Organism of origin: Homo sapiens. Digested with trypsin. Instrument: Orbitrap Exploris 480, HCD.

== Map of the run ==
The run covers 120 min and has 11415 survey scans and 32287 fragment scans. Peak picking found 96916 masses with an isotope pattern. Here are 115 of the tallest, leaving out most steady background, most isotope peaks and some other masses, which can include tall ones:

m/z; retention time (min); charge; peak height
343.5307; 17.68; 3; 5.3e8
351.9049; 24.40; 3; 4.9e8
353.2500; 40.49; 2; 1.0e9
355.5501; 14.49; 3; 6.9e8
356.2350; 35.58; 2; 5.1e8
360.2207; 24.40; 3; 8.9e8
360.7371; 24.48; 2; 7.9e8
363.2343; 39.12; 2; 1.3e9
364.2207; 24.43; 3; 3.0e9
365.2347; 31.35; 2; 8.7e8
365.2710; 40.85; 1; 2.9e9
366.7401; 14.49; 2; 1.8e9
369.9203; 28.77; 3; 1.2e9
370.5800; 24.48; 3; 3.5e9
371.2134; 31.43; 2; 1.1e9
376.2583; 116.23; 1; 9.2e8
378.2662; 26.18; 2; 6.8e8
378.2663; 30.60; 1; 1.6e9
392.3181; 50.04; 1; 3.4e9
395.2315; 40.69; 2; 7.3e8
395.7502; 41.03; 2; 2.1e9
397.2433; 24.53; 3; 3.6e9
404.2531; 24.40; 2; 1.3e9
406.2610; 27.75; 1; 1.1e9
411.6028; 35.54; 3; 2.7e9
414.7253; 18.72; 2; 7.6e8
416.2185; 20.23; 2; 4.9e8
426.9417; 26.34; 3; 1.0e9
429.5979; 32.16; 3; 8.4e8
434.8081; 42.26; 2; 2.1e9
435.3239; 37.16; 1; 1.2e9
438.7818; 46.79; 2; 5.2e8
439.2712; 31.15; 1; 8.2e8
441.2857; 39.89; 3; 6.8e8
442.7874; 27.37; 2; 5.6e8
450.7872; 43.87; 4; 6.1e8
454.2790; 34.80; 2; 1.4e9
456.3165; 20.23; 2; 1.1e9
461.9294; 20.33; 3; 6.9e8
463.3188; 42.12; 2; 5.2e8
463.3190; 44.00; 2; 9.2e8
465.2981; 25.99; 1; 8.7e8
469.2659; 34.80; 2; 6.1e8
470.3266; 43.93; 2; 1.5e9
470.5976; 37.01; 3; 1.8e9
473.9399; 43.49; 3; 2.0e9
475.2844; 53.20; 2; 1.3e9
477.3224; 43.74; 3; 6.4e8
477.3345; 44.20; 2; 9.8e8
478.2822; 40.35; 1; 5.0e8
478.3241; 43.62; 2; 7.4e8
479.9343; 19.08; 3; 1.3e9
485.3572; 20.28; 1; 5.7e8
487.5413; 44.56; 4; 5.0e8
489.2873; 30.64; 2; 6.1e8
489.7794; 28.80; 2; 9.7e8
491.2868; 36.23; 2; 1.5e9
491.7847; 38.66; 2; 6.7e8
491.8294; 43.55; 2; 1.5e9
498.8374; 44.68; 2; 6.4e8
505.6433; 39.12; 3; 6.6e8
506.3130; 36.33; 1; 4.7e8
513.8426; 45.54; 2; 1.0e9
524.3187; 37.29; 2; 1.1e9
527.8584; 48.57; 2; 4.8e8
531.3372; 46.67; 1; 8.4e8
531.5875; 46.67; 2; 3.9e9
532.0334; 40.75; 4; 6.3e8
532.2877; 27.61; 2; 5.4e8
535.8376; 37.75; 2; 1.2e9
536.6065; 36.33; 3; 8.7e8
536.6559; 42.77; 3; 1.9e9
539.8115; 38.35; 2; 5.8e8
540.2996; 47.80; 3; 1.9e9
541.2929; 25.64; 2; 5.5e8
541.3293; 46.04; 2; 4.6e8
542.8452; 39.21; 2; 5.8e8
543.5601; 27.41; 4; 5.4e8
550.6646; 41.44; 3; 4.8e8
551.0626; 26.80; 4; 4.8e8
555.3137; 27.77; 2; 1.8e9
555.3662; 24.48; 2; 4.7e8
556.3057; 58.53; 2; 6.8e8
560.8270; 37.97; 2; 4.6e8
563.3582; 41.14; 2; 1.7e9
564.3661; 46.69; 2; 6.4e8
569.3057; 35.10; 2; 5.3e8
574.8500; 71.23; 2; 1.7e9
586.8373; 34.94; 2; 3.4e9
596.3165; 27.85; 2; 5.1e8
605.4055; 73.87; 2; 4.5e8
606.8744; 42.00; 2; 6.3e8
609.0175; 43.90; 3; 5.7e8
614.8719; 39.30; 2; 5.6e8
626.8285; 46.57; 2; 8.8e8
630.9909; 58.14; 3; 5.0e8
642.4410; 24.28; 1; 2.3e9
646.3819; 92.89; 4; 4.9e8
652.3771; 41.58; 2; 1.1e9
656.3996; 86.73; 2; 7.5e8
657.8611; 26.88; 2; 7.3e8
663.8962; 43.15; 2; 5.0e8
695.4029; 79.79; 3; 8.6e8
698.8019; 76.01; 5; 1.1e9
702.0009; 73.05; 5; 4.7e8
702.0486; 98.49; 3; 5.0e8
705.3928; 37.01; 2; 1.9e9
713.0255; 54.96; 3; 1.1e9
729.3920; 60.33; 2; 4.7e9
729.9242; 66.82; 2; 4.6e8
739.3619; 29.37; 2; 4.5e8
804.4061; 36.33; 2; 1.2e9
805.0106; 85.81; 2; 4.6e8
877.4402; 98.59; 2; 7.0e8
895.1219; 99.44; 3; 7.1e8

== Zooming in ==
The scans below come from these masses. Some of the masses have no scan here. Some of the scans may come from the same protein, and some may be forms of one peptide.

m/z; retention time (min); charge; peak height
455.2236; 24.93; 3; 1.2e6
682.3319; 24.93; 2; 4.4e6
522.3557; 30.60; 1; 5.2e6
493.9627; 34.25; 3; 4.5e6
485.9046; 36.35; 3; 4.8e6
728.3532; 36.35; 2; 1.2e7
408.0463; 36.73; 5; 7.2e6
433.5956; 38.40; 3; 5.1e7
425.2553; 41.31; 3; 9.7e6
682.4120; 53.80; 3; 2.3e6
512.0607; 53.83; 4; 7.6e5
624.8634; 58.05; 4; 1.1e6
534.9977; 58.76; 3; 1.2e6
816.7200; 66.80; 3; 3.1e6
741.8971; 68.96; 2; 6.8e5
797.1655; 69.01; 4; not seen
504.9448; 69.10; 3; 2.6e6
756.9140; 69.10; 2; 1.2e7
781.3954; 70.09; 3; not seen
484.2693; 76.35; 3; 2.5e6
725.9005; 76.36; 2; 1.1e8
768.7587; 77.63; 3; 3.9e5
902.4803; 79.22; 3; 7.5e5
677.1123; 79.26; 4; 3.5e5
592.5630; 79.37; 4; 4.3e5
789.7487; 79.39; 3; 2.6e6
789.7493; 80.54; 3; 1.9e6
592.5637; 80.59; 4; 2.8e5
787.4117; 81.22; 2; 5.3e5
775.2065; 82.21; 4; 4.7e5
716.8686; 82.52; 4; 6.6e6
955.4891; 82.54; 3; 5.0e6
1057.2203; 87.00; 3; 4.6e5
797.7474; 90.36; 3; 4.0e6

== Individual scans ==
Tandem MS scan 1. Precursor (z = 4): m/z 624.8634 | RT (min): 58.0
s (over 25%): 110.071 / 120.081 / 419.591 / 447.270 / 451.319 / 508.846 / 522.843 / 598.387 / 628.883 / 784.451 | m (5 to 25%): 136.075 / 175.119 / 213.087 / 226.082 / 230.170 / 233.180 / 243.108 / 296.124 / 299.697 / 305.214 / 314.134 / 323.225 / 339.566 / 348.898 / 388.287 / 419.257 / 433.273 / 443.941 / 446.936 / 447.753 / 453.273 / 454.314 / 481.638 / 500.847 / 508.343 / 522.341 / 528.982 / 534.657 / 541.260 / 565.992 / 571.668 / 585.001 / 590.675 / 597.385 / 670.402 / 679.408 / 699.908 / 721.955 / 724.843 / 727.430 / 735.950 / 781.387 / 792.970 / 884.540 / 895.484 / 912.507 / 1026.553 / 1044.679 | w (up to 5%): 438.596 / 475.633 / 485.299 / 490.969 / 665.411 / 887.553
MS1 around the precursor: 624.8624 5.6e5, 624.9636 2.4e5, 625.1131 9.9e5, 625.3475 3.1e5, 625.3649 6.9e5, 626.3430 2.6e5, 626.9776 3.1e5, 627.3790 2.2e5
Call: [+304.2071]-K[+304.2071]LGHPDTLNQGEFK[+304.2071]
Assignment confidence: 0.99
From: Protein S100-A9 (S100A9, P06702)
Assignments: b4 2+ = 522.84; y1 = 451.32; y2 = 598.39; b6 3+ = 419.59; y4 = 784.45; imm F = 120.08; b6 2+ = 628.88; imm H = 110.07; b7 3+ = 453.27; tag ion = 305.21; b9 3+ = 528.98; b9 2+ = 792.97; y3 = 727.43; b3 2+ = 454.31; b7-H2O 2+ = 670.40; b7 2+ = 679.41; int(PDT) = 314.13; int(PD) = 213.09; int(PDT-H2O) = 296.12; y5-NH3 = 895.48; b8 2+ = 735.95; b11 3+ = 590.68; y6 = 1026.55; int(NQ) = 243.11; y5 = 912.51; b4 = 1044.68; y2 2+ = 299.70; b10 3+ = 571.67; b4 3+ = 348.90; int(PDTLN) = 541.26; y5-H2O 2+ = 447.75; b8 3+ = 490.97

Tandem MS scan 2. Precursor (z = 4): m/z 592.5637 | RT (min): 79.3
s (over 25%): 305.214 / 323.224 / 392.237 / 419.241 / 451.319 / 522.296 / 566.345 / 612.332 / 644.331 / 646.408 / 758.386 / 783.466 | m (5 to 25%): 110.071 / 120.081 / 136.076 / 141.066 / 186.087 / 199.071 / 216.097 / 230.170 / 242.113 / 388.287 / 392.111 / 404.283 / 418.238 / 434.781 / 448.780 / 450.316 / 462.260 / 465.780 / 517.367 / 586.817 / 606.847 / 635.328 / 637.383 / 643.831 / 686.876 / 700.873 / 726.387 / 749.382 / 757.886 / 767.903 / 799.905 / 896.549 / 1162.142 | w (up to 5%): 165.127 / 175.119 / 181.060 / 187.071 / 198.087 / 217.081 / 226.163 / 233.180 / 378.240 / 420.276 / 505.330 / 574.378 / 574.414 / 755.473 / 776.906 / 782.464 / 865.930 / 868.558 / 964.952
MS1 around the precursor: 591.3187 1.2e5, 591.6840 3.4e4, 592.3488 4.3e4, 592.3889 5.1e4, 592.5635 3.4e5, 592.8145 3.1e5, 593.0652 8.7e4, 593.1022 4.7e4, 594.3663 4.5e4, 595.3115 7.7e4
Call: [+304.2071]-VIEHIM[+15.9949]EDLDTNADK[+304.2071]
Assignment confidence: 0.99
From: Protein S100-A9 (S100A9, P06702)
Assignments: y1 = 451.32; b8 2+ = 644.33; y2 = 566.35; b10 2+ = 758.39; b4 2+ = 392.24; tag ion = 305.21; b3 = 646.41; b6 2+ = 522.30; b4 = 783.47; imm H = 110.07; y3 = 637.38; b9 2+ = 700.87; b7 2+ = 586.82; b11-H2O 2+ = 799.91; b1 = 404.28; b5 2+ = 448.78; b5 = 896.55; int(TN) = 216.10; int(DT-H2O) = 199.07; b10-H2O 2+ = 749.38; b2 = 517.37; int(M[+15.9949]ED) = 392.11; int(NA) = 186.09; b8-H2O 2+ = 635.33; a5 = 868.56; b12 2+ = 865.93; a4 = 755.47; int(DT) = 217.08; y1 2+ = 226.16; int(AD) = 187.07; int(TN-H2O) = 198.09

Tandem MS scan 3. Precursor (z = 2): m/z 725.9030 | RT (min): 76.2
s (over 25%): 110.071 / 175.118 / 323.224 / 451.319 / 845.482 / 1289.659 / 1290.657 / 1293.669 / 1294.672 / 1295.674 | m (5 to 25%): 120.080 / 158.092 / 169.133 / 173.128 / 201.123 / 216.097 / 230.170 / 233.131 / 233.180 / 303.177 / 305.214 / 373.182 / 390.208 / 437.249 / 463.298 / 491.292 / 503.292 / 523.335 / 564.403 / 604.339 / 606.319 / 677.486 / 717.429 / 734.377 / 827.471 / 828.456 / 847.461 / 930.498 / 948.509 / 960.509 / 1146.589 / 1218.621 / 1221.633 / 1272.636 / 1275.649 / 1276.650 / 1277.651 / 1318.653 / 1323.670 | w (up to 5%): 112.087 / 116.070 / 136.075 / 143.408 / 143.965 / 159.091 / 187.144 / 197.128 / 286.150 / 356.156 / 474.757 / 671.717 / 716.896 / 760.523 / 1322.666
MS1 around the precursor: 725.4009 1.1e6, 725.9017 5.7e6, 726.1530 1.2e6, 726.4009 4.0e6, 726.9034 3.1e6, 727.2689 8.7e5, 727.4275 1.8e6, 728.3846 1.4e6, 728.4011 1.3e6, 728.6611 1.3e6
Call: [+304.2071]-WDQLTLSQR
Assignment confidence: 0.99
From: Metalloproteinase inhibitor 3 (TIMP3, P35625)
Assignments: y7 = 845.48; y1 = 175.12; b3 = 734.38; b2 = 606.32; y8 = 960.51; tag ion = 305.21; b5 = 948.51; b4 = 847.46; b5-H2O = 930.50; b1 = 491.29; y7-NH3 = 828.46; y3 = 390.21; y7-H2O = 827.47; y3-NH3 = 373.18; y5 = 604.34; y4 = 503.29; y1-NH3 = 158.09; a1 = 463.30; y6 = 717.43; y2 = 303.18; y2-NH3 = 286.15; parent-H2O 2+ = 716.90; imm R-NH3 = 112.09; imm W = 159.09

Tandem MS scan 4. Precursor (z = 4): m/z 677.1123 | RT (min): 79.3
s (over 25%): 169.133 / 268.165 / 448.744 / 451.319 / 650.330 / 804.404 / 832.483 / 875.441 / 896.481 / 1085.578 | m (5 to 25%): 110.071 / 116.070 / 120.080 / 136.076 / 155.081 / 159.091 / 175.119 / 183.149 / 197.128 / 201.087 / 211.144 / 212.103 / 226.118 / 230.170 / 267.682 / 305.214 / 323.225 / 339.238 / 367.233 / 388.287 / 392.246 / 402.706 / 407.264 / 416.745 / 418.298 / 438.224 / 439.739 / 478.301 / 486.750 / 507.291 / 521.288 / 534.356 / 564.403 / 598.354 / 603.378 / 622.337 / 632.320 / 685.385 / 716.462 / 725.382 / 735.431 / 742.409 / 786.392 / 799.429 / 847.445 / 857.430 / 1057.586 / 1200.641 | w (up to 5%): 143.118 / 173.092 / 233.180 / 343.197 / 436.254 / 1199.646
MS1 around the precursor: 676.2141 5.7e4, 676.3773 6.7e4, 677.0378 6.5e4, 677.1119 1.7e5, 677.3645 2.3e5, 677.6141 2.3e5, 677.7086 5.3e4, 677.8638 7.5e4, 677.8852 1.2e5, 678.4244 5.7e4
Call: [+304.2071]-SEEPGAPLPVAVGTAEPGGSM[+15.9949]K[+304.2071]
Assignment confidence: 0.99
From: Smoothelin (SMTN, P53814)
Assignments: b6 = 875.44; b3 = 650.33; y6 2+ = 448.74; y1 = 451.32; y6 = 896.48; int(PVA) = 268.17; b5 = 804.40; b8 = 1085.58; y6-CH4SO = 832.48; int(PV-CO) = 169.13; int(PV) = 197.13; a6 = 847.45; int(PL-CO) = 183.15; y6-CH4SO 2+ = 416.75; int(PG) = 155.08; tag ion = 305.21; b6-H2O = 857.43; b2 = 521.29; y5 = 799.43; int(PGG) = 212.10; int(PL) = 211.14; int(PVAV) = 367.23; y5-CH4SO = 735.43; y2-CH4SO = 534.36; y6-H2O 2+ = 439.74; y2 = 598.35; y4-NH3 = 725.38; b5-H2O = 786.39; int(PGA) = 226.12; y3 = 685.39; int(PLPVA) = 478.30; a3 = 622.34; int(PLPV) = 407.26; int(AE) = 201.09; y4 = 742.41; a8 = 1057.59; b1 = 392.25; b3-H2O = 632.32; int(TA) = 173.09; int(PGAPL) = 436.25; y3 2+ = 343.20

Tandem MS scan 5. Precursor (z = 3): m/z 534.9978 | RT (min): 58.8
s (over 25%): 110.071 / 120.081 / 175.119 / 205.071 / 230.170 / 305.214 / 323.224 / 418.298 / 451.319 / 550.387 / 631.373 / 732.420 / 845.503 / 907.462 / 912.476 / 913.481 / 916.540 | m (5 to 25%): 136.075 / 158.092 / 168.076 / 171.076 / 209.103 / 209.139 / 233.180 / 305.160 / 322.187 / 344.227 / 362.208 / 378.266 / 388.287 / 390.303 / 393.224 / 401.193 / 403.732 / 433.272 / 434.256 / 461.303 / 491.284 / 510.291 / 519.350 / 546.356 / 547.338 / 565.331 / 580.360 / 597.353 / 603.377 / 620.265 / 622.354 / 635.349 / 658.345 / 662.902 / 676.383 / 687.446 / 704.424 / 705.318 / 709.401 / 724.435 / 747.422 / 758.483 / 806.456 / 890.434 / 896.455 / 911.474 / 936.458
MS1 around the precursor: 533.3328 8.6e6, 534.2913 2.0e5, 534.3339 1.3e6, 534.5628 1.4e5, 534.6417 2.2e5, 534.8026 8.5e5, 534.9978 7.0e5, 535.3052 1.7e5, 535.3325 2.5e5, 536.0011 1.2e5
Call: [+304.2071]-LQGEIAHVK[+304.2071]
Assignment confidence: 0.99
From: Keratin, type II cytoskeletal 2 epidermal (KRT2, P35908) (or a close relative), a common contaminant
Assignments: imm H = 110.07; y1 = 451.32; b4 = 732.42; y2 = 550.39; b6 = 916.54; tag ion = 305.21; b1 = 418.30; b5 = 845.50; int(IAH) = 322.19; y3 = 687.45; y3 2+ = 344.23; b3 = 603.38; a1 = 390.30; b2 = 546.36; a4 = 704.42; y4 = 758.48

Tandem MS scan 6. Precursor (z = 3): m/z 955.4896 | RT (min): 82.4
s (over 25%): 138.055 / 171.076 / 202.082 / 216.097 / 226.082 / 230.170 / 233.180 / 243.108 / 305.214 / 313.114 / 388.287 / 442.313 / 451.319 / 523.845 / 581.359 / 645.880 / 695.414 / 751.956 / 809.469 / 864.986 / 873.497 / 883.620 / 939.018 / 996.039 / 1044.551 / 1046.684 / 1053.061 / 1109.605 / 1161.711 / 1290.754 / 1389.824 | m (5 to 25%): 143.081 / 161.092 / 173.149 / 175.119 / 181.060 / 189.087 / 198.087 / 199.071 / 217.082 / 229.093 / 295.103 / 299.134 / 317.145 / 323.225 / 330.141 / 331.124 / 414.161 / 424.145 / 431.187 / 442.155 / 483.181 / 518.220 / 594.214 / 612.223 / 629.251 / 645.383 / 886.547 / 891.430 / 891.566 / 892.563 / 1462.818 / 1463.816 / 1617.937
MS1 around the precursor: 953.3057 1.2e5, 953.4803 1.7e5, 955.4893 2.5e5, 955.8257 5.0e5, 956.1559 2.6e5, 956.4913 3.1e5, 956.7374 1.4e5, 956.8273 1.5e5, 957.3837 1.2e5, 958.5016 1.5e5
Call: TSQNSELNNMQDLVEDYK[+304.2071]K[+304.2071]
Assignment confidence: 0.99
From: Keratin, type II cytoskeletal 2 epidermal (KRT2, P35908) (or a close relative), a common contaminant
Assignments: y5 2+ = 645.88; y1 = 451.32; y3 2+ = 523.85; y6 2+ = 695.41; y8 2+ = 809.47; y7 2+ = 751.96; y9 2+ = 873.50; y5 = 1290.75; y4 2+ = 581.36; y10 2+ = 939.02; y12 2+ = 1053.06; y3 = 1046.68; y6 = 1389.82; tag ion = 305.21; int(NSE-H2O) = 313.11; y11 2+ = 996.04; y4 = 1161.71; int(SQ) = 216.10; int(NS) = 202.08; b2-H2O = 171.08; int(QN) = 243.11; y2 = 883.62; y9-NH3 2+ = 864.99; y2 2+ = 442.31; y12-NH3 2+ = 1044.55; y13 2+ = 1109.61; int(SQN) = 330.14; b2 = 189.09; int(NSE) = 331.12; b3-H2O = 299.13; b4 = 431.19; a2 = 161.09; int(NN) = 229.09; int(SQ-H2O) = 198.09; b5 = 518.22; b6-H2O = 629.25; b4-NH3 = 414.16; y8 = 1617.94; int(SE) = 217.08; b3 = 317.15; int(SE-H2O) = 199.07

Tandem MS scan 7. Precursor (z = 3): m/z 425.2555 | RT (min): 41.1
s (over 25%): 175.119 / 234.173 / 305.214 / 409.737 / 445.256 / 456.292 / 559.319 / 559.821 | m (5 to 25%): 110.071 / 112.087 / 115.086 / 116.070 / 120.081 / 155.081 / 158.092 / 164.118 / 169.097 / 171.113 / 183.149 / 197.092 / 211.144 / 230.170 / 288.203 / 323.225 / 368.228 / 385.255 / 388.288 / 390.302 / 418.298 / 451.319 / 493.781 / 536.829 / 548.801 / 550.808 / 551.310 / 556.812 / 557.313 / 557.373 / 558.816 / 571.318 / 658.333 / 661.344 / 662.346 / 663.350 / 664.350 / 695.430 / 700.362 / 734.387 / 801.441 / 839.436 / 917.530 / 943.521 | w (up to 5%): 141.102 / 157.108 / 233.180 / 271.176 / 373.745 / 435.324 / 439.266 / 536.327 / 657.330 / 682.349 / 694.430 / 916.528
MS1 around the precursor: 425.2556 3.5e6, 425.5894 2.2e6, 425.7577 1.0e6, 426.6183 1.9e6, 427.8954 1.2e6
Call: [+304.2071]-LREDAPLR
Assignment confidence: 0.99
From: LEM domain-containing protein 2 (LEMD2, Q8NC56)
Assignments: y1 = 175.12; y4 = 456.29; b4 2+ = 409.74; b5 2+ = 445.26; tag ion = 305.21; y3 = 385.26; y6 = 700.36; y1-NH3 = 158.09; b1 = 418.30; y5 = 571.32; y3-NH3 = 368.23; imm R-NH3 = 112.09; y7-NH3 = 839.44; int(PL-CO) = 183.15; b6 2+ = 493.78; b2-NH3 = 557.37; y2 = 288.20; a1 = 390.30; int(AP) = 169.10; b4-NH3 = 801.44; int(PL) = 211.14; int(AP-CO) = 141.10; y1-H2O = 157.11; y6-H2O = 682.35; y4-NH3 = 439.27; y2-NH3 = 271.18

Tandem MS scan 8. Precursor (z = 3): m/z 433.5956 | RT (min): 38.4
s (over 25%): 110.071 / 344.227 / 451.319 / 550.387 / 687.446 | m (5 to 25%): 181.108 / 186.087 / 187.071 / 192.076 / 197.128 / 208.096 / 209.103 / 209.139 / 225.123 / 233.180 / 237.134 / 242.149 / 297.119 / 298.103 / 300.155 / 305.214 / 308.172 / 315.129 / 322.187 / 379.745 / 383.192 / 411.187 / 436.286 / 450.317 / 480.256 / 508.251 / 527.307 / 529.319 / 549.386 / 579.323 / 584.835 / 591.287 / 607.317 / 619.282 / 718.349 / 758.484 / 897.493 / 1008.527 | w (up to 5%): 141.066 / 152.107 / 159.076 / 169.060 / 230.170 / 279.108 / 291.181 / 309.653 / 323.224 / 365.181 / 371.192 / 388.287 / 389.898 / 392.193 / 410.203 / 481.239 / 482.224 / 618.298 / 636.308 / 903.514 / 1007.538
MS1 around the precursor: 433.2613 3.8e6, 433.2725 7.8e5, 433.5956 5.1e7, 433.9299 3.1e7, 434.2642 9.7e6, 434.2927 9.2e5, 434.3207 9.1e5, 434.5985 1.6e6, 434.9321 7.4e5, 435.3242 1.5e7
Against scan 5, this peptide measures about 304.21 Da lighter. Recurring here: scan 5's y1, y2, y3, y3 2+ and y4. Moved by the same mass: that scan's b2 to 242.15.
Call: LQGEIAHVK[+304.2071]
Assignment confidence: 0.99
From: Keratin, type II cytoskeletal 2 epidermal (KRT2, P35908) (or a close relative), a common contaminant
Assignments: y1 = 451.32; y2 = 550.39; imm H = 110.07; y3 2+ = 344.23; y3 = 687.45; int(AH) = 209.10; y4 = 758.48; y4 2+ = 379.75; y7 2+ = 529.32; y8-NH3 2+ = 584.84; b2-NH3 = 225.12; int(HV-CO) = 209.14; b2 = 242.15; int(GEI) = 300.16; int(GE) = 187.07; int(HV) = 237.13; int(AH-CO) = 181.11; tag ion = 305.21; int(QGE) = 315.13; int(IAH) = 322.19; b4-NH3 = 411.19; y5 2+ = 436.29; int(QGE-H2O) = 297.12; int(AHV) = 308.17; int(QG) = 186.09; int(GE-H2O) = 169.06; int(GE-CO) = 159.08; int(GEIA) = 371.19; b4-H2O = 410.20

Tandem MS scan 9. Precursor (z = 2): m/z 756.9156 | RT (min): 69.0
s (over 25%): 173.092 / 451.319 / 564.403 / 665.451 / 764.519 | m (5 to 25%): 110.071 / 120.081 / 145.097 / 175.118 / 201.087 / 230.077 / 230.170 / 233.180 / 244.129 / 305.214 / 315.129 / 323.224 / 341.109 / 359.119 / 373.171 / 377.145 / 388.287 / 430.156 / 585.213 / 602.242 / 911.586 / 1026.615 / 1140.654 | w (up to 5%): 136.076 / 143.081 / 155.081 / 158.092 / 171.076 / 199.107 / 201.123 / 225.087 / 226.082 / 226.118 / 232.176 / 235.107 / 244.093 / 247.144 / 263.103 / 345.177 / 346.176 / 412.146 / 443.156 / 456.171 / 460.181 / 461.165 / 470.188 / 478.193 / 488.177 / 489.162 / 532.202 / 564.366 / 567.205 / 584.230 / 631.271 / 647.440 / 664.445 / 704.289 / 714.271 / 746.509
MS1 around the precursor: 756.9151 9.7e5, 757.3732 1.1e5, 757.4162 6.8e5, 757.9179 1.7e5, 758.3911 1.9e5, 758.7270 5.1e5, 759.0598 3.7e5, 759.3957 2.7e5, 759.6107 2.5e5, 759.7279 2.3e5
Call: TAAENDFVTLK[+304.2071]
Assignment confidence: 0.99
From: Keratin, type II cytoskeletal 2 epidermal (KRT2, P35908) (or a close relative), a common contaminant
Assignments: y3 = 665.45; y1 = 451.32; y4 = 764.52; y2 = 564.40; b2 = 173.09; a2 = 145.10; y5 = 911.59; b3 = 244.13; int(AE) = 201.09; imm F = 120.08; int(AEND) = 430.16; tag ion = 305.21; int(NDF) = 377.15; y6 = 1026.62; int(ND) = 230.08; int(END) = 359.12; b6-NH3 = 585.21; y7 = 1140.65; b4 = 373.17; int(AEN) = 315.13; b6 = 602.24; int(END-H2O) = 341.11; int(EN-H2O) = 226.08; b3-H2O = 226.12; b6-H2O = 584.23; int(AA) = 143.08; b2-H2O = 155.08; y3-H2O = 647.44; int(VT) = 201.12; int(FV) = 247.14; b5-NH3 = 470.19; a4 = 345.18; y4-H2O = 746.51; int(DF-CO) = 235.11; int(EN) = 244.09; int(DF) = 263.10

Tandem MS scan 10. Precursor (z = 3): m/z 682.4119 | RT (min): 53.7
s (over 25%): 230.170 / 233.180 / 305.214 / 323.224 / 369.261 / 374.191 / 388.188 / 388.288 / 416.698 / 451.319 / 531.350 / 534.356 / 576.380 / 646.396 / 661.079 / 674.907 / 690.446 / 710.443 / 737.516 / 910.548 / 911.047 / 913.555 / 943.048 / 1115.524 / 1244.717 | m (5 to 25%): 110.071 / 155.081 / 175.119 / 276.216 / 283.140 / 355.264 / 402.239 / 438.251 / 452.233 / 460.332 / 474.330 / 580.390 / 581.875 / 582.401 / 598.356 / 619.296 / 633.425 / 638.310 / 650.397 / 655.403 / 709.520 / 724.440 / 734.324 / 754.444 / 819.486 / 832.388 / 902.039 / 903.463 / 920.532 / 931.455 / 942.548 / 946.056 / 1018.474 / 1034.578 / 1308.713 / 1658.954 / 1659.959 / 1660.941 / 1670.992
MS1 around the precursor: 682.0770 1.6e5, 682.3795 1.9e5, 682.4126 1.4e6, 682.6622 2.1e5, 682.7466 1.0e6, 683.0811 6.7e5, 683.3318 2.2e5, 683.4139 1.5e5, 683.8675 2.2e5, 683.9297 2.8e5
Call: [+304.2071]-K[+304.2071]PLNTEGVM[+15.9949]K[+304.2071]
Assignment confidence: 0.99
From: Coagulation factor XIII A chain (F13A1, P00488)
Assignments: parent-CH4SO 3+ = 661.08; b1 = 737.52; b1 2+ = 369.26; y2-CH4SO = 534.36; y1 = 451.32; y9-CH4SO = 1244.72; tag ion = 305.21; y4-CH4SO = 690.45; b6 2+ = 646.40; b4 2+ = 531.35; b7 2+ = 674.91; y4 = 754.44; b8 2+ = 724.44; y9 = 1308.71; y6-CH4SO = 920.53; y2 = 598.36; y5-CH4SO = 819.49; y3-CH4SO = 633.43; b5 2+ = 581.88; a1 = 709.52; b3 2+ = 474.33; y7-CH4SO = 1034.58

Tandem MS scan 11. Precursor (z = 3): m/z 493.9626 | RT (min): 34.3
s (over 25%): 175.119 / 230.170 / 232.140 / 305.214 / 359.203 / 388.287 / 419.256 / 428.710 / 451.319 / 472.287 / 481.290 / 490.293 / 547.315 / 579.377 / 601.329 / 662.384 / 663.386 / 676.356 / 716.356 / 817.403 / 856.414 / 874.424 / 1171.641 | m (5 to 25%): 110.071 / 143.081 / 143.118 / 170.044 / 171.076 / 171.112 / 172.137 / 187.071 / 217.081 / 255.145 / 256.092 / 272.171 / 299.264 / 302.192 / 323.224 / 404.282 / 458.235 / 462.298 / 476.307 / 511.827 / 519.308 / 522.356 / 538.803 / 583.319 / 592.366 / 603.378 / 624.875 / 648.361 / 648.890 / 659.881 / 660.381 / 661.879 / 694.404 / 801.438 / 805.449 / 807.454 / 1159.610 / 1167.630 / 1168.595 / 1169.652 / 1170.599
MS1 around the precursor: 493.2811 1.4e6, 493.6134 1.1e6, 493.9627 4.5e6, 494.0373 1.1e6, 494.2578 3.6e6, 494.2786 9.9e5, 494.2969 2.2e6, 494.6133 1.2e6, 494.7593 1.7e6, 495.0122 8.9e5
Call: [+304.2071]-VN[+0.9840]K[+304.2071]APEGR
Assignment confidence: 0.99
From: Smoothelin (SMTN, P53814)
Assignments: y6-H2O 2+ = 472.29; tag ion = 305.21; y6 2+ = 481.29; y2 = 232.14; y1 = 175.12; b2 = 519.31; b4 2+ = 511.83; y7 2+ = 538.80; b1 = 404.28; b3 2+ = 476.31; b6 2+ = 624.88; y4 = 458.24

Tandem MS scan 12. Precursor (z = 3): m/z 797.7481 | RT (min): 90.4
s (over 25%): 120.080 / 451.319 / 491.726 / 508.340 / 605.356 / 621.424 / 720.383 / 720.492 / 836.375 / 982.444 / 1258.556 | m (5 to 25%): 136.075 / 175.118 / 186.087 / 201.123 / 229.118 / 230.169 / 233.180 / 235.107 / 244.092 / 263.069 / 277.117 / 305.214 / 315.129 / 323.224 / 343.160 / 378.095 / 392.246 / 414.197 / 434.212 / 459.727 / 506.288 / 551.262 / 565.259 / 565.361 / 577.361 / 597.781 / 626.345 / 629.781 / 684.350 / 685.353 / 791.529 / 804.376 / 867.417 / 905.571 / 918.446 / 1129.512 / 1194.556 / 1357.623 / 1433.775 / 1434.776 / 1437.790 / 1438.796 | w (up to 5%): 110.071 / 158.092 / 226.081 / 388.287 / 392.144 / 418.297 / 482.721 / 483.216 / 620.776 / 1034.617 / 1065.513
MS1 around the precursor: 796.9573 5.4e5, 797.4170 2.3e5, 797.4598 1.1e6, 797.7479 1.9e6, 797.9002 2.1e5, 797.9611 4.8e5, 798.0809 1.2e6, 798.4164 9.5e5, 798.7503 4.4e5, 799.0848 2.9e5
Call: [+304.2071]-SNVDM[+15.9949]DFEVENAVLGK[+304.2071]
Assignment confidence: 0.99
From: Coagulation factor XIII A chain (F13A1, P00488)
Assignments: y2 = 508.34; y3 = 621.42; b6 = 982.44; imm F = 120.08; b3 = 605.36; b4 = 720.38; y1 = 451.32; y4 = 720.49; b8 = 1258.56; b5 = 867.42; b7 = 1129.51; int(DM[+15.9949]D) = 378.10; b6-CH4SO = 918.45; b2 = 506.29; tag ion = 305.21; int(DM[+15.9949]) = 263.07; b8-CH4SO = 1194.56; int(ENA) = 315.13; int(FE) = 277.12; int(EN) = 244.09; int(EV) = 229.12; y5 = 791.53; b9 = 1357.62; int(VENA) = 414.20; b1 = 392.25; int(NA) = 186.09; int(EV-CO) = 201.12; y6 = 905.57; a3 = 577.36; int(VEN) = 343.16; b7-CH4SO = 1065.51; int(EN-H2O) = 226.08; y7 = 1034.62; int(NA-CO) = 158.09; int(DFE) = 392.14

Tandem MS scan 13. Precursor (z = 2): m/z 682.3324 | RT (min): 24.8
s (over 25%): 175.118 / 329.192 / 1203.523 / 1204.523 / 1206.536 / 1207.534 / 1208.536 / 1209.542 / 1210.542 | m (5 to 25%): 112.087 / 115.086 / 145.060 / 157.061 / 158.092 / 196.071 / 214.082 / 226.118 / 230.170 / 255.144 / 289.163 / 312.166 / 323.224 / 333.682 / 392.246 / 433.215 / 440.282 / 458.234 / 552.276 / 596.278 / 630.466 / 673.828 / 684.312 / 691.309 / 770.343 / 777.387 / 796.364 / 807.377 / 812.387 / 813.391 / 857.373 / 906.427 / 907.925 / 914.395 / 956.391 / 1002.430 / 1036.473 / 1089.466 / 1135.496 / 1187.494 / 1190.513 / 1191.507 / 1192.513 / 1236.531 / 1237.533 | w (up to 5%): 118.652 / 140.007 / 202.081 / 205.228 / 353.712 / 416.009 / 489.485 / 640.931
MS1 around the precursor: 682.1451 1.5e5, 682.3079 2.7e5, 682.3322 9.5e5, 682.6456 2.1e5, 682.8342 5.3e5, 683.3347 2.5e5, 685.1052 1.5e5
Call: [+304.2071]-SC[+57.0215]PQEEGPR
Assignment confidence: 0.99
From: Smoothelin (SMTN, P53814)
Assignments: y3 = 329.19; y1 = 175.12; b2 = 552.28; b1 = 392.25; y4 = 458.23; y1-NH3 = 158.09; y3-NH3 = 312.17; y7 = 812.39; y2-NH3 = 255.14; b5 = 906.43; imm R-NH3 = 112.09; b4 = 777.39

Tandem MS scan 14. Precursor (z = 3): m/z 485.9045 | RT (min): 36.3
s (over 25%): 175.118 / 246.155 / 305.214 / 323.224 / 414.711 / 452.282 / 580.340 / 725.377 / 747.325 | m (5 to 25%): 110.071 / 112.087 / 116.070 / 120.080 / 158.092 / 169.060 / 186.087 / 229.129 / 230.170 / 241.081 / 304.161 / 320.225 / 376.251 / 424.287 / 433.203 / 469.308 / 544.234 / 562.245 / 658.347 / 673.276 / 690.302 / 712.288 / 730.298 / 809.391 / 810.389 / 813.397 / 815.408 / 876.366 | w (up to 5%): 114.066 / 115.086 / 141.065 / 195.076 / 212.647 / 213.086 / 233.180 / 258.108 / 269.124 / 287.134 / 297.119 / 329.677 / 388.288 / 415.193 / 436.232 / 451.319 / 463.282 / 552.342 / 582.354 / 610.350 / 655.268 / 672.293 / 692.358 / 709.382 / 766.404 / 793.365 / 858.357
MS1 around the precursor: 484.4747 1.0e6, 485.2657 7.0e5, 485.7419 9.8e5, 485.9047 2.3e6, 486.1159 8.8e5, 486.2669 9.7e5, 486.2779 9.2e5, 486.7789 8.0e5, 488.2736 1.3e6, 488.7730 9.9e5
Call: [+304.2071]-FQEGQEEER
Assignment confidence: 0.99
From: Coagulation factor XIII A chain (F13A1, P00488)
Assignments: b1 = 452.28; y1 = 175.12; tag ion = 305.21; b2 = 580.34; y6 = 747.33; y4 = 562.25; imm F = 120.08; y2 = 304.16; a1 = 424.29; y3 = 433.20; y1-NH3 = 158.09; y7 = 876.37; y5-NH3 = 673.28; y5 = 690.30; int(GQ) = 186.09; y6-NH3 = 730.30; y4-H2O = 544.23; imm R-NH3 = 112.09; b4 = 766.40; y7-H2O = 858.36; y3-H2O = 415.19; b3 = 709.38; a2 = 552.34; y5-H2O = 672.29; b3-NH3 = 692.36; y2-NH3 = 287.13; int(QE) = 258.11

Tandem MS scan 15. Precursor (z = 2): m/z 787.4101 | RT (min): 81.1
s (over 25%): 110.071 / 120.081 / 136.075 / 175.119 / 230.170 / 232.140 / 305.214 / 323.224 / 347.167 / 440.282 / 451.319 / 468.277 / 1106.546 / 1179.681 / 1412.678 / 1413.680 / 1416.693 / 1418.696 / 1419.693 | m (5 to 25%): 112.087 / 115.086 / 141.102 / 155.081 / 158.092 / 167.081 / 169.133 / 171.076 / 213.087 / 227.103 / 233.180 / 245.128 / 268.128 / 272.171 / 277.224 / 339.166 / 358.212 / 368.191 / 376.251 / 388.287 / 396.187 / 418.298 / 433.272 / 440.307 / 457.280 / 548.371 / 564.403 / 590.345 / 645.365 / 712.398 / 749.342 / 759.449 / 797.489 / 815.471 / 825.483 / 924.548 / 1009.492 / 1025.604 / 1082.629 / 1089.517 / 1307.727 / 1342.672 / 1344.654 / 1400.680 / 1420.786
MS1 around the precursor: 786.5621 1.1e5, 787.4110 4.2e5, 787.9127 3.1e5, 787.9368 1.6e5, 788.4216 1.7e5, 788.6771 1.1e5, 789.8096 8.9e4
Call: [+304.2071]-YPFIVTSDDGR
Assignment confidence: 0.99
From: 5'-nucleotidase (NT5E, P21589)
Assignments: y10 = 1106.55; y2 = 232.14; b1 = 468.28; a1 = 440.28; tag ion = 305.21; y1 = 175.12; y3 = 347.17; imm F = 120.08; imm Y = 136.08; b3 = 712.40; b4 = 825.48; y7 = 749.34; y1-NH3 = 158.09; int(PFI) = 358.21; int(PF) = 245.13; b5 = 924.55; b6 = 1025.60; b9 = 1342.67; a4 = 797.49; y10-NH3 = 1089.52; y9 = 1009.49; imm R-NH3 = 112.09; int(PFIV) = 457.28

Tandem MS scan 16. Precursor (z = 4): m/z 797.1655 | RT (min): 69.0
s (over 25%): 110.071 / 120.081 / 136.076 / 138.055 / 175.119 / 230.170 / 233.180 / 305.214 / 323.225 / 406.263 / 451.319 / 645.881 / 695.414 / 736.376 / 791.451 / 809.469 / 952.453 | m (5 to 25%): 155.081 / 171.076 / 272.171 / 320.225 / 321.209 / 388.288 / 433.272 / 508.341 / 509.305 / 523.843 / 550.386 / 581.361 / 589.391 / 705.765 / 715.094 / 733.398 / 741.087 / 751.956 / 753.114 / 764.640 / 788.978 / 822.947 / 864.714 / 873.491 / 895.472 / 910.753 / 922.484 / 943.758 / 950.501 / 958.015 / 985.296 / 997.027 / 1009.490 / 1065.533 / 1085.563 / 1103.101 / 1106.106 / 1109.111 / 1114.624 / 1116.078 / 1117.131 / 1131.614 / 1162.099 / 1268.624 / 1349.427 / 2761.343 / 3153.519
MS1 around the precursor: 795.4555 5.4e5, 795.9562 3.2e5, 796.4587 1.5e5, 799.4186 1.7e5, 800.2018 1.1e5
Compared with scan 6, this peptide measures about 321.19 Da heavier. Shared peaks include that scan's y1, y3 2+, y4 2+, y5 2+, y6 2+, y7 2+, y8 2+ and y9 2+.
Call: [+304.2071]-TSQN[+0.9840]SELNNM[+15.9949]QDLVEDYK[+304.2071]K[+304.2071]
Assignment confidence: 0.80
Close rivals: [+304.2071]-TSQ[+0.9840]NSELNNM[+15.9949]QDLVEDYK[+304.2071]K[+304.2071] (prob. 0.20)
The site of the modification is ambiguous.
From: Keratin, type II cytoskeletal 2 epidermal (KRT2, P35908) (or a close relative), a common contaminant
Assignments, assuming the first: y1 = 451.32; tag ion = 305.21; b6 = 952.45; y5 2+ = 645.88; b4 = 736.38; y6 2+ = 695.41; y8 2+ = 809.47; imm Y = 136.08; b1 = 406.26; y7 2+ = 751.96; y9 2+ = 873.49; b7 = 1065.53; y4 2+ = 581.36; y3 2+ = 523.84

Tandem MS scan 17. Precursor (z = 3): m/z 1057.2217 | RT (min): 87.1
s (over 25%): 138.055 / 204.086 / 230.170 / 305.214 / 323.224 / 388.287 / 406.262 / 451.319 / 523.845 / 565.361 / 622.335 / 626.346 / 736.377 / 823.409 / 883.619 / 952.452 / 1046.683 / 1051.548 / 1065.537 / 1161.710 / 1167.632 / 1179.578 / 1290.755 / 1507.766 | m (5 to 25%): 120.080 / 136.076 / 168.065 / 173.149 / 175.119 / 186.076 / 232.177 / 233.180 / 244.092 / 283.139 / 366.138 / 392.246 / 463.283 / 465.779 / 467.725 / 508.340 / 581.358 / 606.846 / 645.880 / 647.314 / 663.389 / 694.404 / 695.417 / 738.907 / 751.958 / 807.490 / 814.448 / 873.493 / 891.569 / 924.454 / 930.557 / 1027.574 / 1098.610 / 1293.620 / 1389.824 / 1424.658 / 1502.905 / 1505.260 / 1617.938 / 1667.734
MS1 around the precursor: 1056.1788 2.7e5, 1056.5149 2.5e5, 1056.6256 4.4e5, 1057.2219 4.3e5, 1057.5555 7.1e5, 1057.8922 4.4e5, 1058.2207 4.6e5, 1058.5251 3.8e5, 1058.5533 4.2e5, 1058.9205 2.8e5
Against scan 6, the neutral mass is about 305.20 Da heavier. Recurring here: scan 6's y4 2+, y5, y5 2+, y6, y6 2+, y7 2+, y8 and y9 2+. Shifted by that mass: scan 6's b3 to 622.34, b4 to 736.38, b5 to 823.41.
Call: [+304.2071]-TSQ[+0.9840]NSELNNMQDLVEDYK[+304.2071]K[+304.2071]
Assignment confidence: 0.90
Close rivals: [+304.2071]-TSQN[+0.9840]SELNNMQDLVEDYK[+304.2071]K[+304.2071] (prob. 0.05)
The site of the modification is ambiguous.
From: Keratin, type II cytoskeletal 2 epidermal (KRT2, P35908) (or a close relative), a common contaminant
Assignments, assuming the first: b6 = 952.45; y1 = 451.32; tag ion = 305.21; b7 = 1065.54; y5 = 1290.76; y3 = 1046.68; y3 2+ = 523.85; parent-NH3 3+ = 1051.55; b4 = 736.38; b8 = 1179.58; b3 = 622.34; b1 = 406.26; y4 = 1161.71; b5 = 823.41; y2 = 883.62; imm Y = 136.08; b9 = 1293.62; y6 = 1389.82; y7 2+ = 751.96; y5 2+ = 645.88; y6 2+ = 695.42; y4 2+ = 581.36; b10 = 1424.66; b12 = 1667.73; a6 = 924.45; int(Q[+0.9840]N) = 244.09; y9 2+ = 873.49; y7 = 1502.91; y8 = 1617.94

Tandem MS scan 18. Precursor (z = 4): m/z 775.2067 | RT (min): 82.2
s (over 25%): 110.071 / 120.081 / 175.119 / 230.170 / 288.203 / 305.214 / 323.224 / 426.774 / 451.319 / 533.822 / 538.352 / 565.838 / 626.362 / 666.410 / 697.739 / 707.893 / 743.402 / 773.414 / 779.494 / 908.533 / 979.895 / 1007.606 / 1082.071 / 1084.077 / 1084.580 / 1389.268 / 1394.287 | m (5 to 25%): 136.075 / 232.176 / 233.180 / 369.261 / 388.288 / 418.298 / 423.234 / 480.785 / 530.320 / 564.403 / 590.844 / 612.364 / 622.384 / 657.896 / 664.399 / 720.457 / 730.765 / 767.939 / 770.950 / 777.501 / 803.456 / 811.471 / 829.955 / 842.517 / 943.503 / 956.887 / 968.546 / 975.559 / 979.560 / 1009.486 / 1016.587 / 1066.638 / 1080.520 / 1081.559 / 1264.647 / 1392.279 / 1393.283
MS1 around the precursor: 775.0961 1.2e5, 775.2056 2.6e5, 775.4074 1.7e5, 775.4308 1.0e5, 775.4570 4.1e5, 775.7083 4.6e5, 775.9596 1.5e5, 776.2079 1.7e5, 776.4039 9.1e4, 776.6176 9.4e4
Call: [+304.2071]-K[+304.2071]DVDNAYMIK[+304.2071]VELQSK[+304.2071]
Assignment confidence: 0.99
From: Keratin, type II cytoskeletal 2 epidermal (KRT2, P35908) (or a close relative), a common contaminant
Assignments: y1 = 451.32; tag ion = 305.21; y2 = 538.35; b4 2+ = 533.82; b7 2+ = 707.89; b2 2+ = 426.77; b6 2+ = 626.36; y4 = 779.49; b8 2+ = 773.41; y5 = 908.53; y3 = 666.41; y6 = 1007.61; b10 3+ = 697.74; b5 2+ = 590.84; imm Y = 136.08; b11 3+ = 730.77; b1 2+ = 369.26; y7 2+ = 720.46; b13 3+ = 811.47; b9 2+ = 829.96; y9 2+ = 842.52; y12 2+ = 1016.59; parent-NH3 4+ = 770.95; b4 = 1066.64

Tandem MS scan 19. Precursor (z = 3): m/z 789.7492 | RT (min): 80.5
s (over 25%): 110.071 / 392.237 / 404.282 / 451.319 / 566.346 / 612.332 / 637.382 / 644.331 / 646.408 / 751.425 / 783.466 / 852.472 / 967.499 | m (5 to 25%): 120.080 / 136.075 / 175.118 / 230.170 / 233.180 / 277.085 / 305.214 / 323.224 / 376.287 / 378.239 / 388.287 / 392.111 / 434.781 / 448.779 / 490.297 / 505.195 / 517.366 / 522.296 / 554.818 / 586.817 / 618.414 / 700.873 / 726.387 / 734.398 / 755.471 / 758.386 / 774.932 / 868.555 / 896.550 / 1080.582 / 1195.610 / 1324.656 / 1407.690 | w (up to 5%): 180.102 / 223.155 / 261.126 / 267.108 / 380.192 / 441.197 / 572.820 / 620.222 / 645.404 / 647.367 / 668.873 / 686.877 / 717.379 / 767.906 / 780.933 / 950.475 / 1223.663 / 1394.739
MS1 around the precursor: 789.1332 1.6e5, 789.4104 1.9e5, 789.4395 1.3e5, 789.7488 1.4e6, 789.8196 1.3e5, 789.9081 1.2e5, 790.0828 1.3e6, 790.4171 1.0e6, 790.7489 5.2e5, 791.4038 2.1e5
The same neutral mass as scan 2, in a different charge state. Shared peaks include that scan's b6 2+, b7 2+, b8 2+, b9 2+, b10 2+, y1, y2 and y3.
Call: [+304.2071]-VIEHIM[+15.9949]EDLDTNADK[+304.2071]
Assignment confidence: 0.99
From: Protein S100-A9 (S100A9, P06702)
Assignments: b3 = 646.41; b4 2+ = 392.24; imm H = 110.07; y1 = 451.32; b4 = 783.47; b8 2+ = 644.33; y2 = 566.35; y5 = 852.47; y3 = 637.38; y4 = 751.43; y6 = 967.50; b1 = 404.28; b6 2+ = 522.30; b2 = 517.37; tag ion = 305.21; b5 2+ = 448.78; b5 = 896.55; a4 = 755.47; b10 2+ = 758.39; y7 = 1080.58; y8 = 1195.61; int(M[+15.9949]ED) = 392.11; y10-CH4SO = 1407.69; b7 2+ = 586.82; b9 2+ = 700.87; a5 = 868.56; a1 = 376.29; a3 = 618.41; y9 = 1324.66; y4-NH3 = 734.40; int(M[+15.9949]E) = 277.09; int(IM[+15.9949]ED) = 505.20; y6-NH3 = 950.48; b8-CH4SO = 1223.66; int(IEH) = 380.19; int(EH) = 267.11; int(IM[+15.9949]) = 261.13

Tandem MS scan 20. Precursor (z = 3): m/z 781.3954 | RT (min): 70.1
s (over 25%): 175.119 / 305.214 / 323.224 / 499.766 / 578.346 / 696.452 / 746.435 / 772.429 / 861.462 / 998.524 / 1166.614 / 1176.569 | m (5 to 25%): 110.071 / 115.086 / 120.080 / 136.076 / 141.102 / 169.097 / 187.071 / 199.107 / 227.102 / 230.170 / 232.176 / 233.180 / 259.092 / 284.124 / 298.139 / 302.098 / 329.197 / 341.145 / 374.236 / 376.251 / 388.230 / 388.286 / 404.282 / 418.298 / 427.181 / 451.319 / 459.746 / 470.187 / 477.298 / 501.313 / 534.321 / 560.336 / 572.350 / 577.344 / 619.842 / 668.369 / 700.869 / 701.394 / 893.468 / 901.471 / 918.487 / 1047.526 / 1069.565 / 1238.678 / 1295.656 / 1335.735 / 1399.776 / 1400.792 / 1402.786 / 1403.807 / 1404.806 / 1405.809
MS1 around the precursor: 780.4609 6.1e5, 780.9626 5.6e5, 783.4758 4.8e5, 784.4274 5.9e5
Call: [+304.2071]-ATTPADGEEPAPEAEALAAAR
Assignment confidence: 0.99
From: EKC/KEOPS complex subunit TP53RK (TP53RK, Q96S44)
Assignments: y12 = 1166.61; y10 = 998.52; b3 = 578.35; y8 = 772.43; y10 2+ = 499.77; y1 = 175.12; b6 = 861.46; tag ion = 305.21; b9 = 1176.57; b5 = 746.44; int(PAD) = 284.12; b1 = 376.25; y6 = 572.35; b3-H2O = 560.34; int(PA-CO) = 141.10; int(EP) = 227.10; y9 = 901.47; y7 = 701.39; y11 = 1069.57; int(PA) = 169.10; b7 = 918.49; b8 = 1047.53; int(AD) = 187.07; b2 = 477.30; int(TP) = 199.11; int(EPA) = 298.14; int(EE) = 259.09; y13 = 1295.66; int(DGE) = 302.10; y4 = 388.23; int(EEPA) = 427.18; int(PADG) = 341.15; y5 = 501.31; int(PADGE) = 470.19

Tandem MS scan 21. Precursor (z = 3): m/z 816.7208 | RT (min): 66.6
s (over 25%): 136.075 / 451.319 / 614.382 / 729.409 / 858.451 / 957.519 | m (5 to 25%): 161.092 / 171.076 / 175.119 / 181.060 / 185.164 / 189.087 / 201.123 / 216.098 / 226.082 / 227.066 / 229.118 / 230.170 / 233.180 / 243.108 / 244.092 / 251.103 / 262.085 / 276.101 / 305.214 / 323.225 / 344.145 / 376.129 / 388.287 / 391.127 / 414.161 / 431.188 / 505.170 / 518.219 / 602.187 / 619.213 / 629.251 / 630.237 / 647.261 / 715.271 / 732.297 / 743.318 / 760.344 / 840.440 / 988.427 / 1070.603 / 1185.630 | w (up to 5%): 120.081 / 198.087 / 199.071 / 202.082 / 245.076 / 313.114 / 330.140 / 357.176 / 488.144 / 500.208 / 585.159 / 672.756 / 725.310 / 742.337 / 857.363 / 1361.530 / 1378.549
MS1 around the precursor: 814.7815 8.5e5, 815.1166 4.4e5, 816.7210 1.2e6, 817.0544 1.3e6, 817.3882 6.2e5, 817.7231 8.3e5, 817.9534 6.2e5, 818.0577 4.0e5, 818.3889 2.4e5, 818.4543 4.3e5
Relative to scan 6, this peptide measures about 416.31 Da lighter. The peaks in common include scan 6's b2, b4, b5 and y1.
Call: TSQNSELNNM[+15.9949]QDLVEDYK[+304.2071]
Assignment confidence: 0.99
From: Keratin, type II cytoskeletal 2 epidermal (KRT2, P35908) (or a close relative), a common contaminant
Assignments: y4 = 858.45; y1 = 451.32; y2 = 614.38; y3 = 729.41; y5 = 957.52; imm Y = 136.08; y4-H2O = 840.44; int(M[+15.9949]QD) = 391.13; int(DL-CO) = 201.12; int(DL) = 229.12; tag ion = 305.21; int(NM[+15.9949]QD) = 505.17; int(QD) = 244.09; int(QN) = 243.11; b4 = 431.19; int(ED-H2O) = 227.07; b6 = 647.26; y6 = 1070.60; a2 = 161.09; b2 = 189.09; int(NM[+15.9949]) = 262.09; b2-H2O = 171.08; b6-H2O = 629.25; int(SQ) = 216.10; b5 = 518.22; y7 = 1185.63; b7 = 760.34; int(M[+15.9949]Q) = 276.10; b6-NH3 = 630.24; b7-NH3 = 743.32; int(VED) = 344.15; b4-NH3 = 414.16; b9 = 988.43; int(NNM[+15.9949]) = 376.13; int(NS) = 202.08; int(ED) = 245.08; int(ELN) = 357.18; b12-NH3 = 1361.53; int(SQ-H2O) = 198.09; b7-H2O = 742.34; b8-NH3 = 857.36; int(SQN) = 330.14; b12 = 1378.55; b5-H2O = 500.21

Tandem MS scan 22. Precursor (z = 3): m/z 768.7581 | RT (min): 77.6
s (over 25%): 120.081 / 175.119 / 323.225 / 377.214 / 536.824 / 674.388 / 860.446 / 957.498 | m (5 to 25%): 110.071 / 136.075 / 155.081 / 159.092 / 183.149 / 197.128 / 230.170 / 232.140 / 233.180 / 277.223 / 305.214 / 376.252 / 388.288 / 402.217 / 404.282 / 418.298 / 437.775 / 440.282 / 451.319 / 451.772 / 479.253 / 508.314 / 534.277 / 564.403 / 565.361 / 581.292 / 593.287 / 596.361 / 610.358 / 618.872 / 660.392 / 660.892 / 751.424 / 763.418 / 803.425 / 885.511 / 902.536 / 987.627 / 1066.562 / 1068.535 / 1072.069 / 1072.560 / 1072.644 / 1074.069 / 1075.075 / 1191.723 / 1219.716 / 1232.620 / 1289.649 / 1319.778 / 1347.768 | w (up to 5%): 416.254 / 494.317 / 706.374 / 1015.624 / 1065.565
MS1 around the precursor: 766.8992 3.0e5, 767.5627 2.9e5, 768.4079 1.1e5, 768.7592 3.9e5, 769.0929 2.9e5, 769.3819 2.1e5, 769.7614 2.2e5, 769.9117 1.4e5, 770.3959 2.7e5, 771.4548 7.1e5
Call: [+304.2071]-RELQALGFQPGPITDTTR
Assignment confidence: 0.99
From: LEM domain-containing protein 2 (LEMD2, Q8NC56)
Assignments: y9 = 957.50; b9 2+ = 674.39; imm F = 120.08; b7 2+ = 536.82; y8 = 860.45; y1 = 175.12; y3 = 377.21; y7 = 803.43; tag ion = 305.21; y5 = 593.29; b8 2+ = 610.36; b9 = 1347.77; a8 = 1191.72; a9 = 1319.78; b8 = 1219.72; y9 2+ = 479.25; y10-NH3 = 1068.54; b5 2+ = 451.77; y12 = 1289.65; b7 = 1072.64; int(PG) = 155.08; b5-NH3 = 885.51; b6 2+ = 508.31; y7 2+ = 402.22; b5 = 902.54; y10-H2O 2+ = 534.28; b11 2+ = 751.42; y11 = 1232.62; int(PGPITD) = 581.29; a6 = 987.63; b4 2+ = 416.25; b6 = 1015.62; y6 = 706.37

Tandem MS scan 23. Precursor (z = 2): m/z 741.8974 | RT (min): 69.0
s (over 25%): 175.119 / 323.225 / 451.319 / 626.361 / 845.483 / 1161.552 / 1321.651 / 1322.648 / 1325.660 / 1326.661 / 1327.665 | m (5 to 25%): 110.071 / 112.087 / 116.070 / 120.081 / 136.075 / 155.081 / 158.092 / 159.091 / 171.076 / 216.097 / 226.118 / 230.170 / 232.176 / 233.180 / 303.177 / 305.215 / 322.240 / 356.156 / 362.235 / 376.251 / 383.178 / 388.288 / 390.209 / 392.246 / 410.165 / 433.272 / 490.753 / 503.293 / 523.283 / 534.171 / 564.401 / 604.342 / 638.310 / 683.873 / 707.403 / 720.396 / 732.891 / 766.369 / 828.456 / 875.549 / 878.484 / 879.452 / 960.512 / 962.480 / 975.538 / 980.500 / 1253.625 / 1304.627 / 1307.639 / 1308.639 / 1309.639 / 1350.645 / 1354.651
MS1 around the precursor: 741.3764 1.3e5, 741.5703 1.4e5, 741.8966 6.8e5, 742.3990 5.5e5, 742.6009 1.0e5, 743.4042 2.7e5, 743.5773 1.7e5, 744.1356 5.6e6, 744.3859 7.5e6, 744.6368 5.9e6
Compared with scan 3, the neutral mass is about 31.99 Da heavier. The peaks in common include scan 3's y1, y2, y3, y4, y5, y7 and y8. Moved by the same mass: scan 3's b1 to 523.28, b2 to 638.31, b3 to 766.37, b4 to 879.45, b5 to 980.50.
Call: [+304.2071]-W[+31.9898]DQLTLSQR
Assignment confidence: 0.90
From: Metalloproteinase inhibitor 3 (TIMP3, P35625)
Assignments: y7 = 845.48; y1 = 175.12; b2 = 638.31; b3 = 766.37; tag ion = 305.22; b5 = 980.50; b4 = 879.45; y8 = 960.51; y1-NH3 = 158.09; parent-H2O 2+ = 732.89; y3 = 390.21; y5 = 604.34; y7-NH3 = 828.46; imm R-NH3 = 112.09; y2 = 303.18; b1 = 523.28; imm W = 159.09; y4 = 503.29

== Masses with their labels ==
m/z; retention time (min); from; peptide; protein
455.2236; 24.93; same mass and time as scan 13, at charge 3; [+304.2071]-SC[+57.0215]PQEEGPR; SMTN
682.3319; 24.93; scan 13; [+304.2071]-SC[+57.0215]PQEEGPR; SMTN
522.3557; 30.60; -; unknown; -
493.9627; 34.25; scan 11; [+304.2071]-VN[+0.9840]K[+304.2071]APEGR; SMTN
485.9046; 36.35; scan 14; [+304.2071]-FQEGQEEER; F13A1
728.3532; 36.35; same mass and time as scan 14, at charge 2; [+304.2071]-FQEGQEEER; F13A1
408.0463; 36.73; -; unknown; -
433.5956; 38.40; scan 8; LQGEIAHVK[+304.2071]; KRT2 (or a close relative), a contaminant
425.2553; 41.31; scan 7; [+304.2071]-LREDAPLR; LEMD2
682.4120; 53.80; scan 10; [+304.2071]-K[+304.2071]PLNTEGVM[+15.9949]K[+304.2071]; F13A1
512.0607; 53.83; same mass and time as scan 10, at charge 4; [+304.2071]-K[+304.2071]PLNTEGVM[+15.9949]K[+304.2071]; F13A1
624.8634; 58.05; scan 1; [+304.2071]-K[+304.2071]LGHPDTLNQGEFK[+304.2071]; S100A9
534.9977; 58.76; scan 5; [+304.2071]-LQGEIAHVK[+304.2071]; KRT2 (or a close relative), a contaminant
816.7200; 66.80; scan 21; TSQNSELNNM[+15.9949]QDLVEDYK[+304.2071]; KRT2 (or a close relative), a contaminant
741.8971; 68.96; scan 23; [+304.2071]-W[+31.9898]DQLTLSQR; TIMP3
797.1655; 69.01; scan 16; [+304.2071]-TSQN[+0.9840]SELNNM[+15.9949]QDLVEDYK[+304.2071]K[+304.2071] (site uncertain); KRT2 (or a close relative), a contaminant
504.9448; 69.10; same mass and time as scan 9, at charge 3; TAAENDFVTLK[+304.2071]; KRT2 (or a close relative), a contaminant
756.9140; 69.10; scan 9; TAAENDFVTLK[+304.2071]; KRT2 (or a close relative), a contaminant
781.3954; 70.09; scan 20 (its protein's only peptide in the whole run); [+304.2071]-ATTPADGEEPAPEAEALAAAR; TP53RK (rests on one peptide)
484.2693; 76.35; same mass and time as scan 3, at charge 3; [+304.2071]-WDQLTLSQR; TIMP3
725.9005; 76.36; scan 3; [+304.2071]-WDQLTLSQR; TIMP3
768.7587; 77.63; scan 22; [+304.2071]-RELQALGFQPGPITDTTR; LEMD2
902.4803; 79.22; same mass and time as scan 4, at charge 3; [+304.2071]-SEEPGAPLPVAVGTAEPGGSM[+15.9949]K[+304.2071]; SMTN
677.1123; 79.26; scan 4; [+304.2071]-SEEPGAPLPVAVGTAEPGGSM[+15.9949]K[+304.2071]; SMTN
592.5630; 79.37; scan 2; [+304.2071]-VIEHIM[+15.9949]EDLDTNADK[+304.2071]; S100A9
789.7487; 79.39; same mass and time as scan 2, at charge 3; [+304.2071]-VIEHIM[+15.9949]EDLDTNADK[+304.2071]; S100A9
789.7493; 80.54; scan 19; [+304.2071]-VIEHIM[+15.9949]EDLDTNADK[+304.2071]; S100A9
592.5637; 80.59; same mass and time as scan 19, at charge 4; [+304.2071]-VIEHIM[+15.9949]EDLDTNADK[+304.2071]; S100A9
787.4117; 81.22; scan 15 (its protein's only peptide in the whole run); [+304.2071]-YPFIVTSDDGR; NT5E (rests on one peptide)
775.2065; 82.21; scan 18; [+304.2071]-K[+304.2071]DVDNAYMIK[+304.2071]VELQSK[+304.2071]; KRT2 (or a close relative), a contaminant
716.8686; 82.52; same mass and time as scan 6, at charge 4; TSQNSELNNMQDLVEDYK[+304.2071]K[+304.2071]; KRT2 (or a close relative), a contaminant
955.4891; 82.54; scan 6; TSQNSELNNMQDLVEDYK[+304.2071]K[+304.2071]; KRT2 (or a close relative), a contaminant
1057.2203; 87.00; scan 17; [+304.2071]-TSQ[+0.9840]NSELNNMQDLVEDYK[+304.2071]K[+304.2071] (site uncertain); KRT2 (or a close relative), a contaminant
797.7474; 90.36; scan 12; [+304.2071]-SNVDM[+15.9949]DFEVENAVLGK[+304.2071]; F13A1

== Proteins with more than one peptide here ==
- Scans 1, 2 and 19: 2 peptides of Protein S100-A9 (S100A9, P06702). These scans cover residues 25-38 and 58-72 of its 114 residues.
- Scans 4, 11 and 13: 3 peptides of Smoothelin (SMTN, P53814). These scans cover residues 409-417, 437-458 and 568-575 of its 917 residues.
- Scans 5, 6, 8, 9, 16, 17, 18 and 21: 5 peptides of Keratin, type II cytoskeletal 2 epidermal (KRT2, P35908), a common contaminant. These scans cover residues 248-266, 276-302 and 406-414 of its 639 residues.
- Scans 7 and 22: 2 peptides of LEM domain-containing protein 2 (LEMD2, Q8NC56). These scans cover residues 11-28 and 68-75 of its 503 residues.
- Scans 10, 12 and 14: 3 peptides of Coagulation factor XIII A chain (F13A1, P00488). These scans cover residues 484-492, 505-514 and 517-532 of its 732 residues.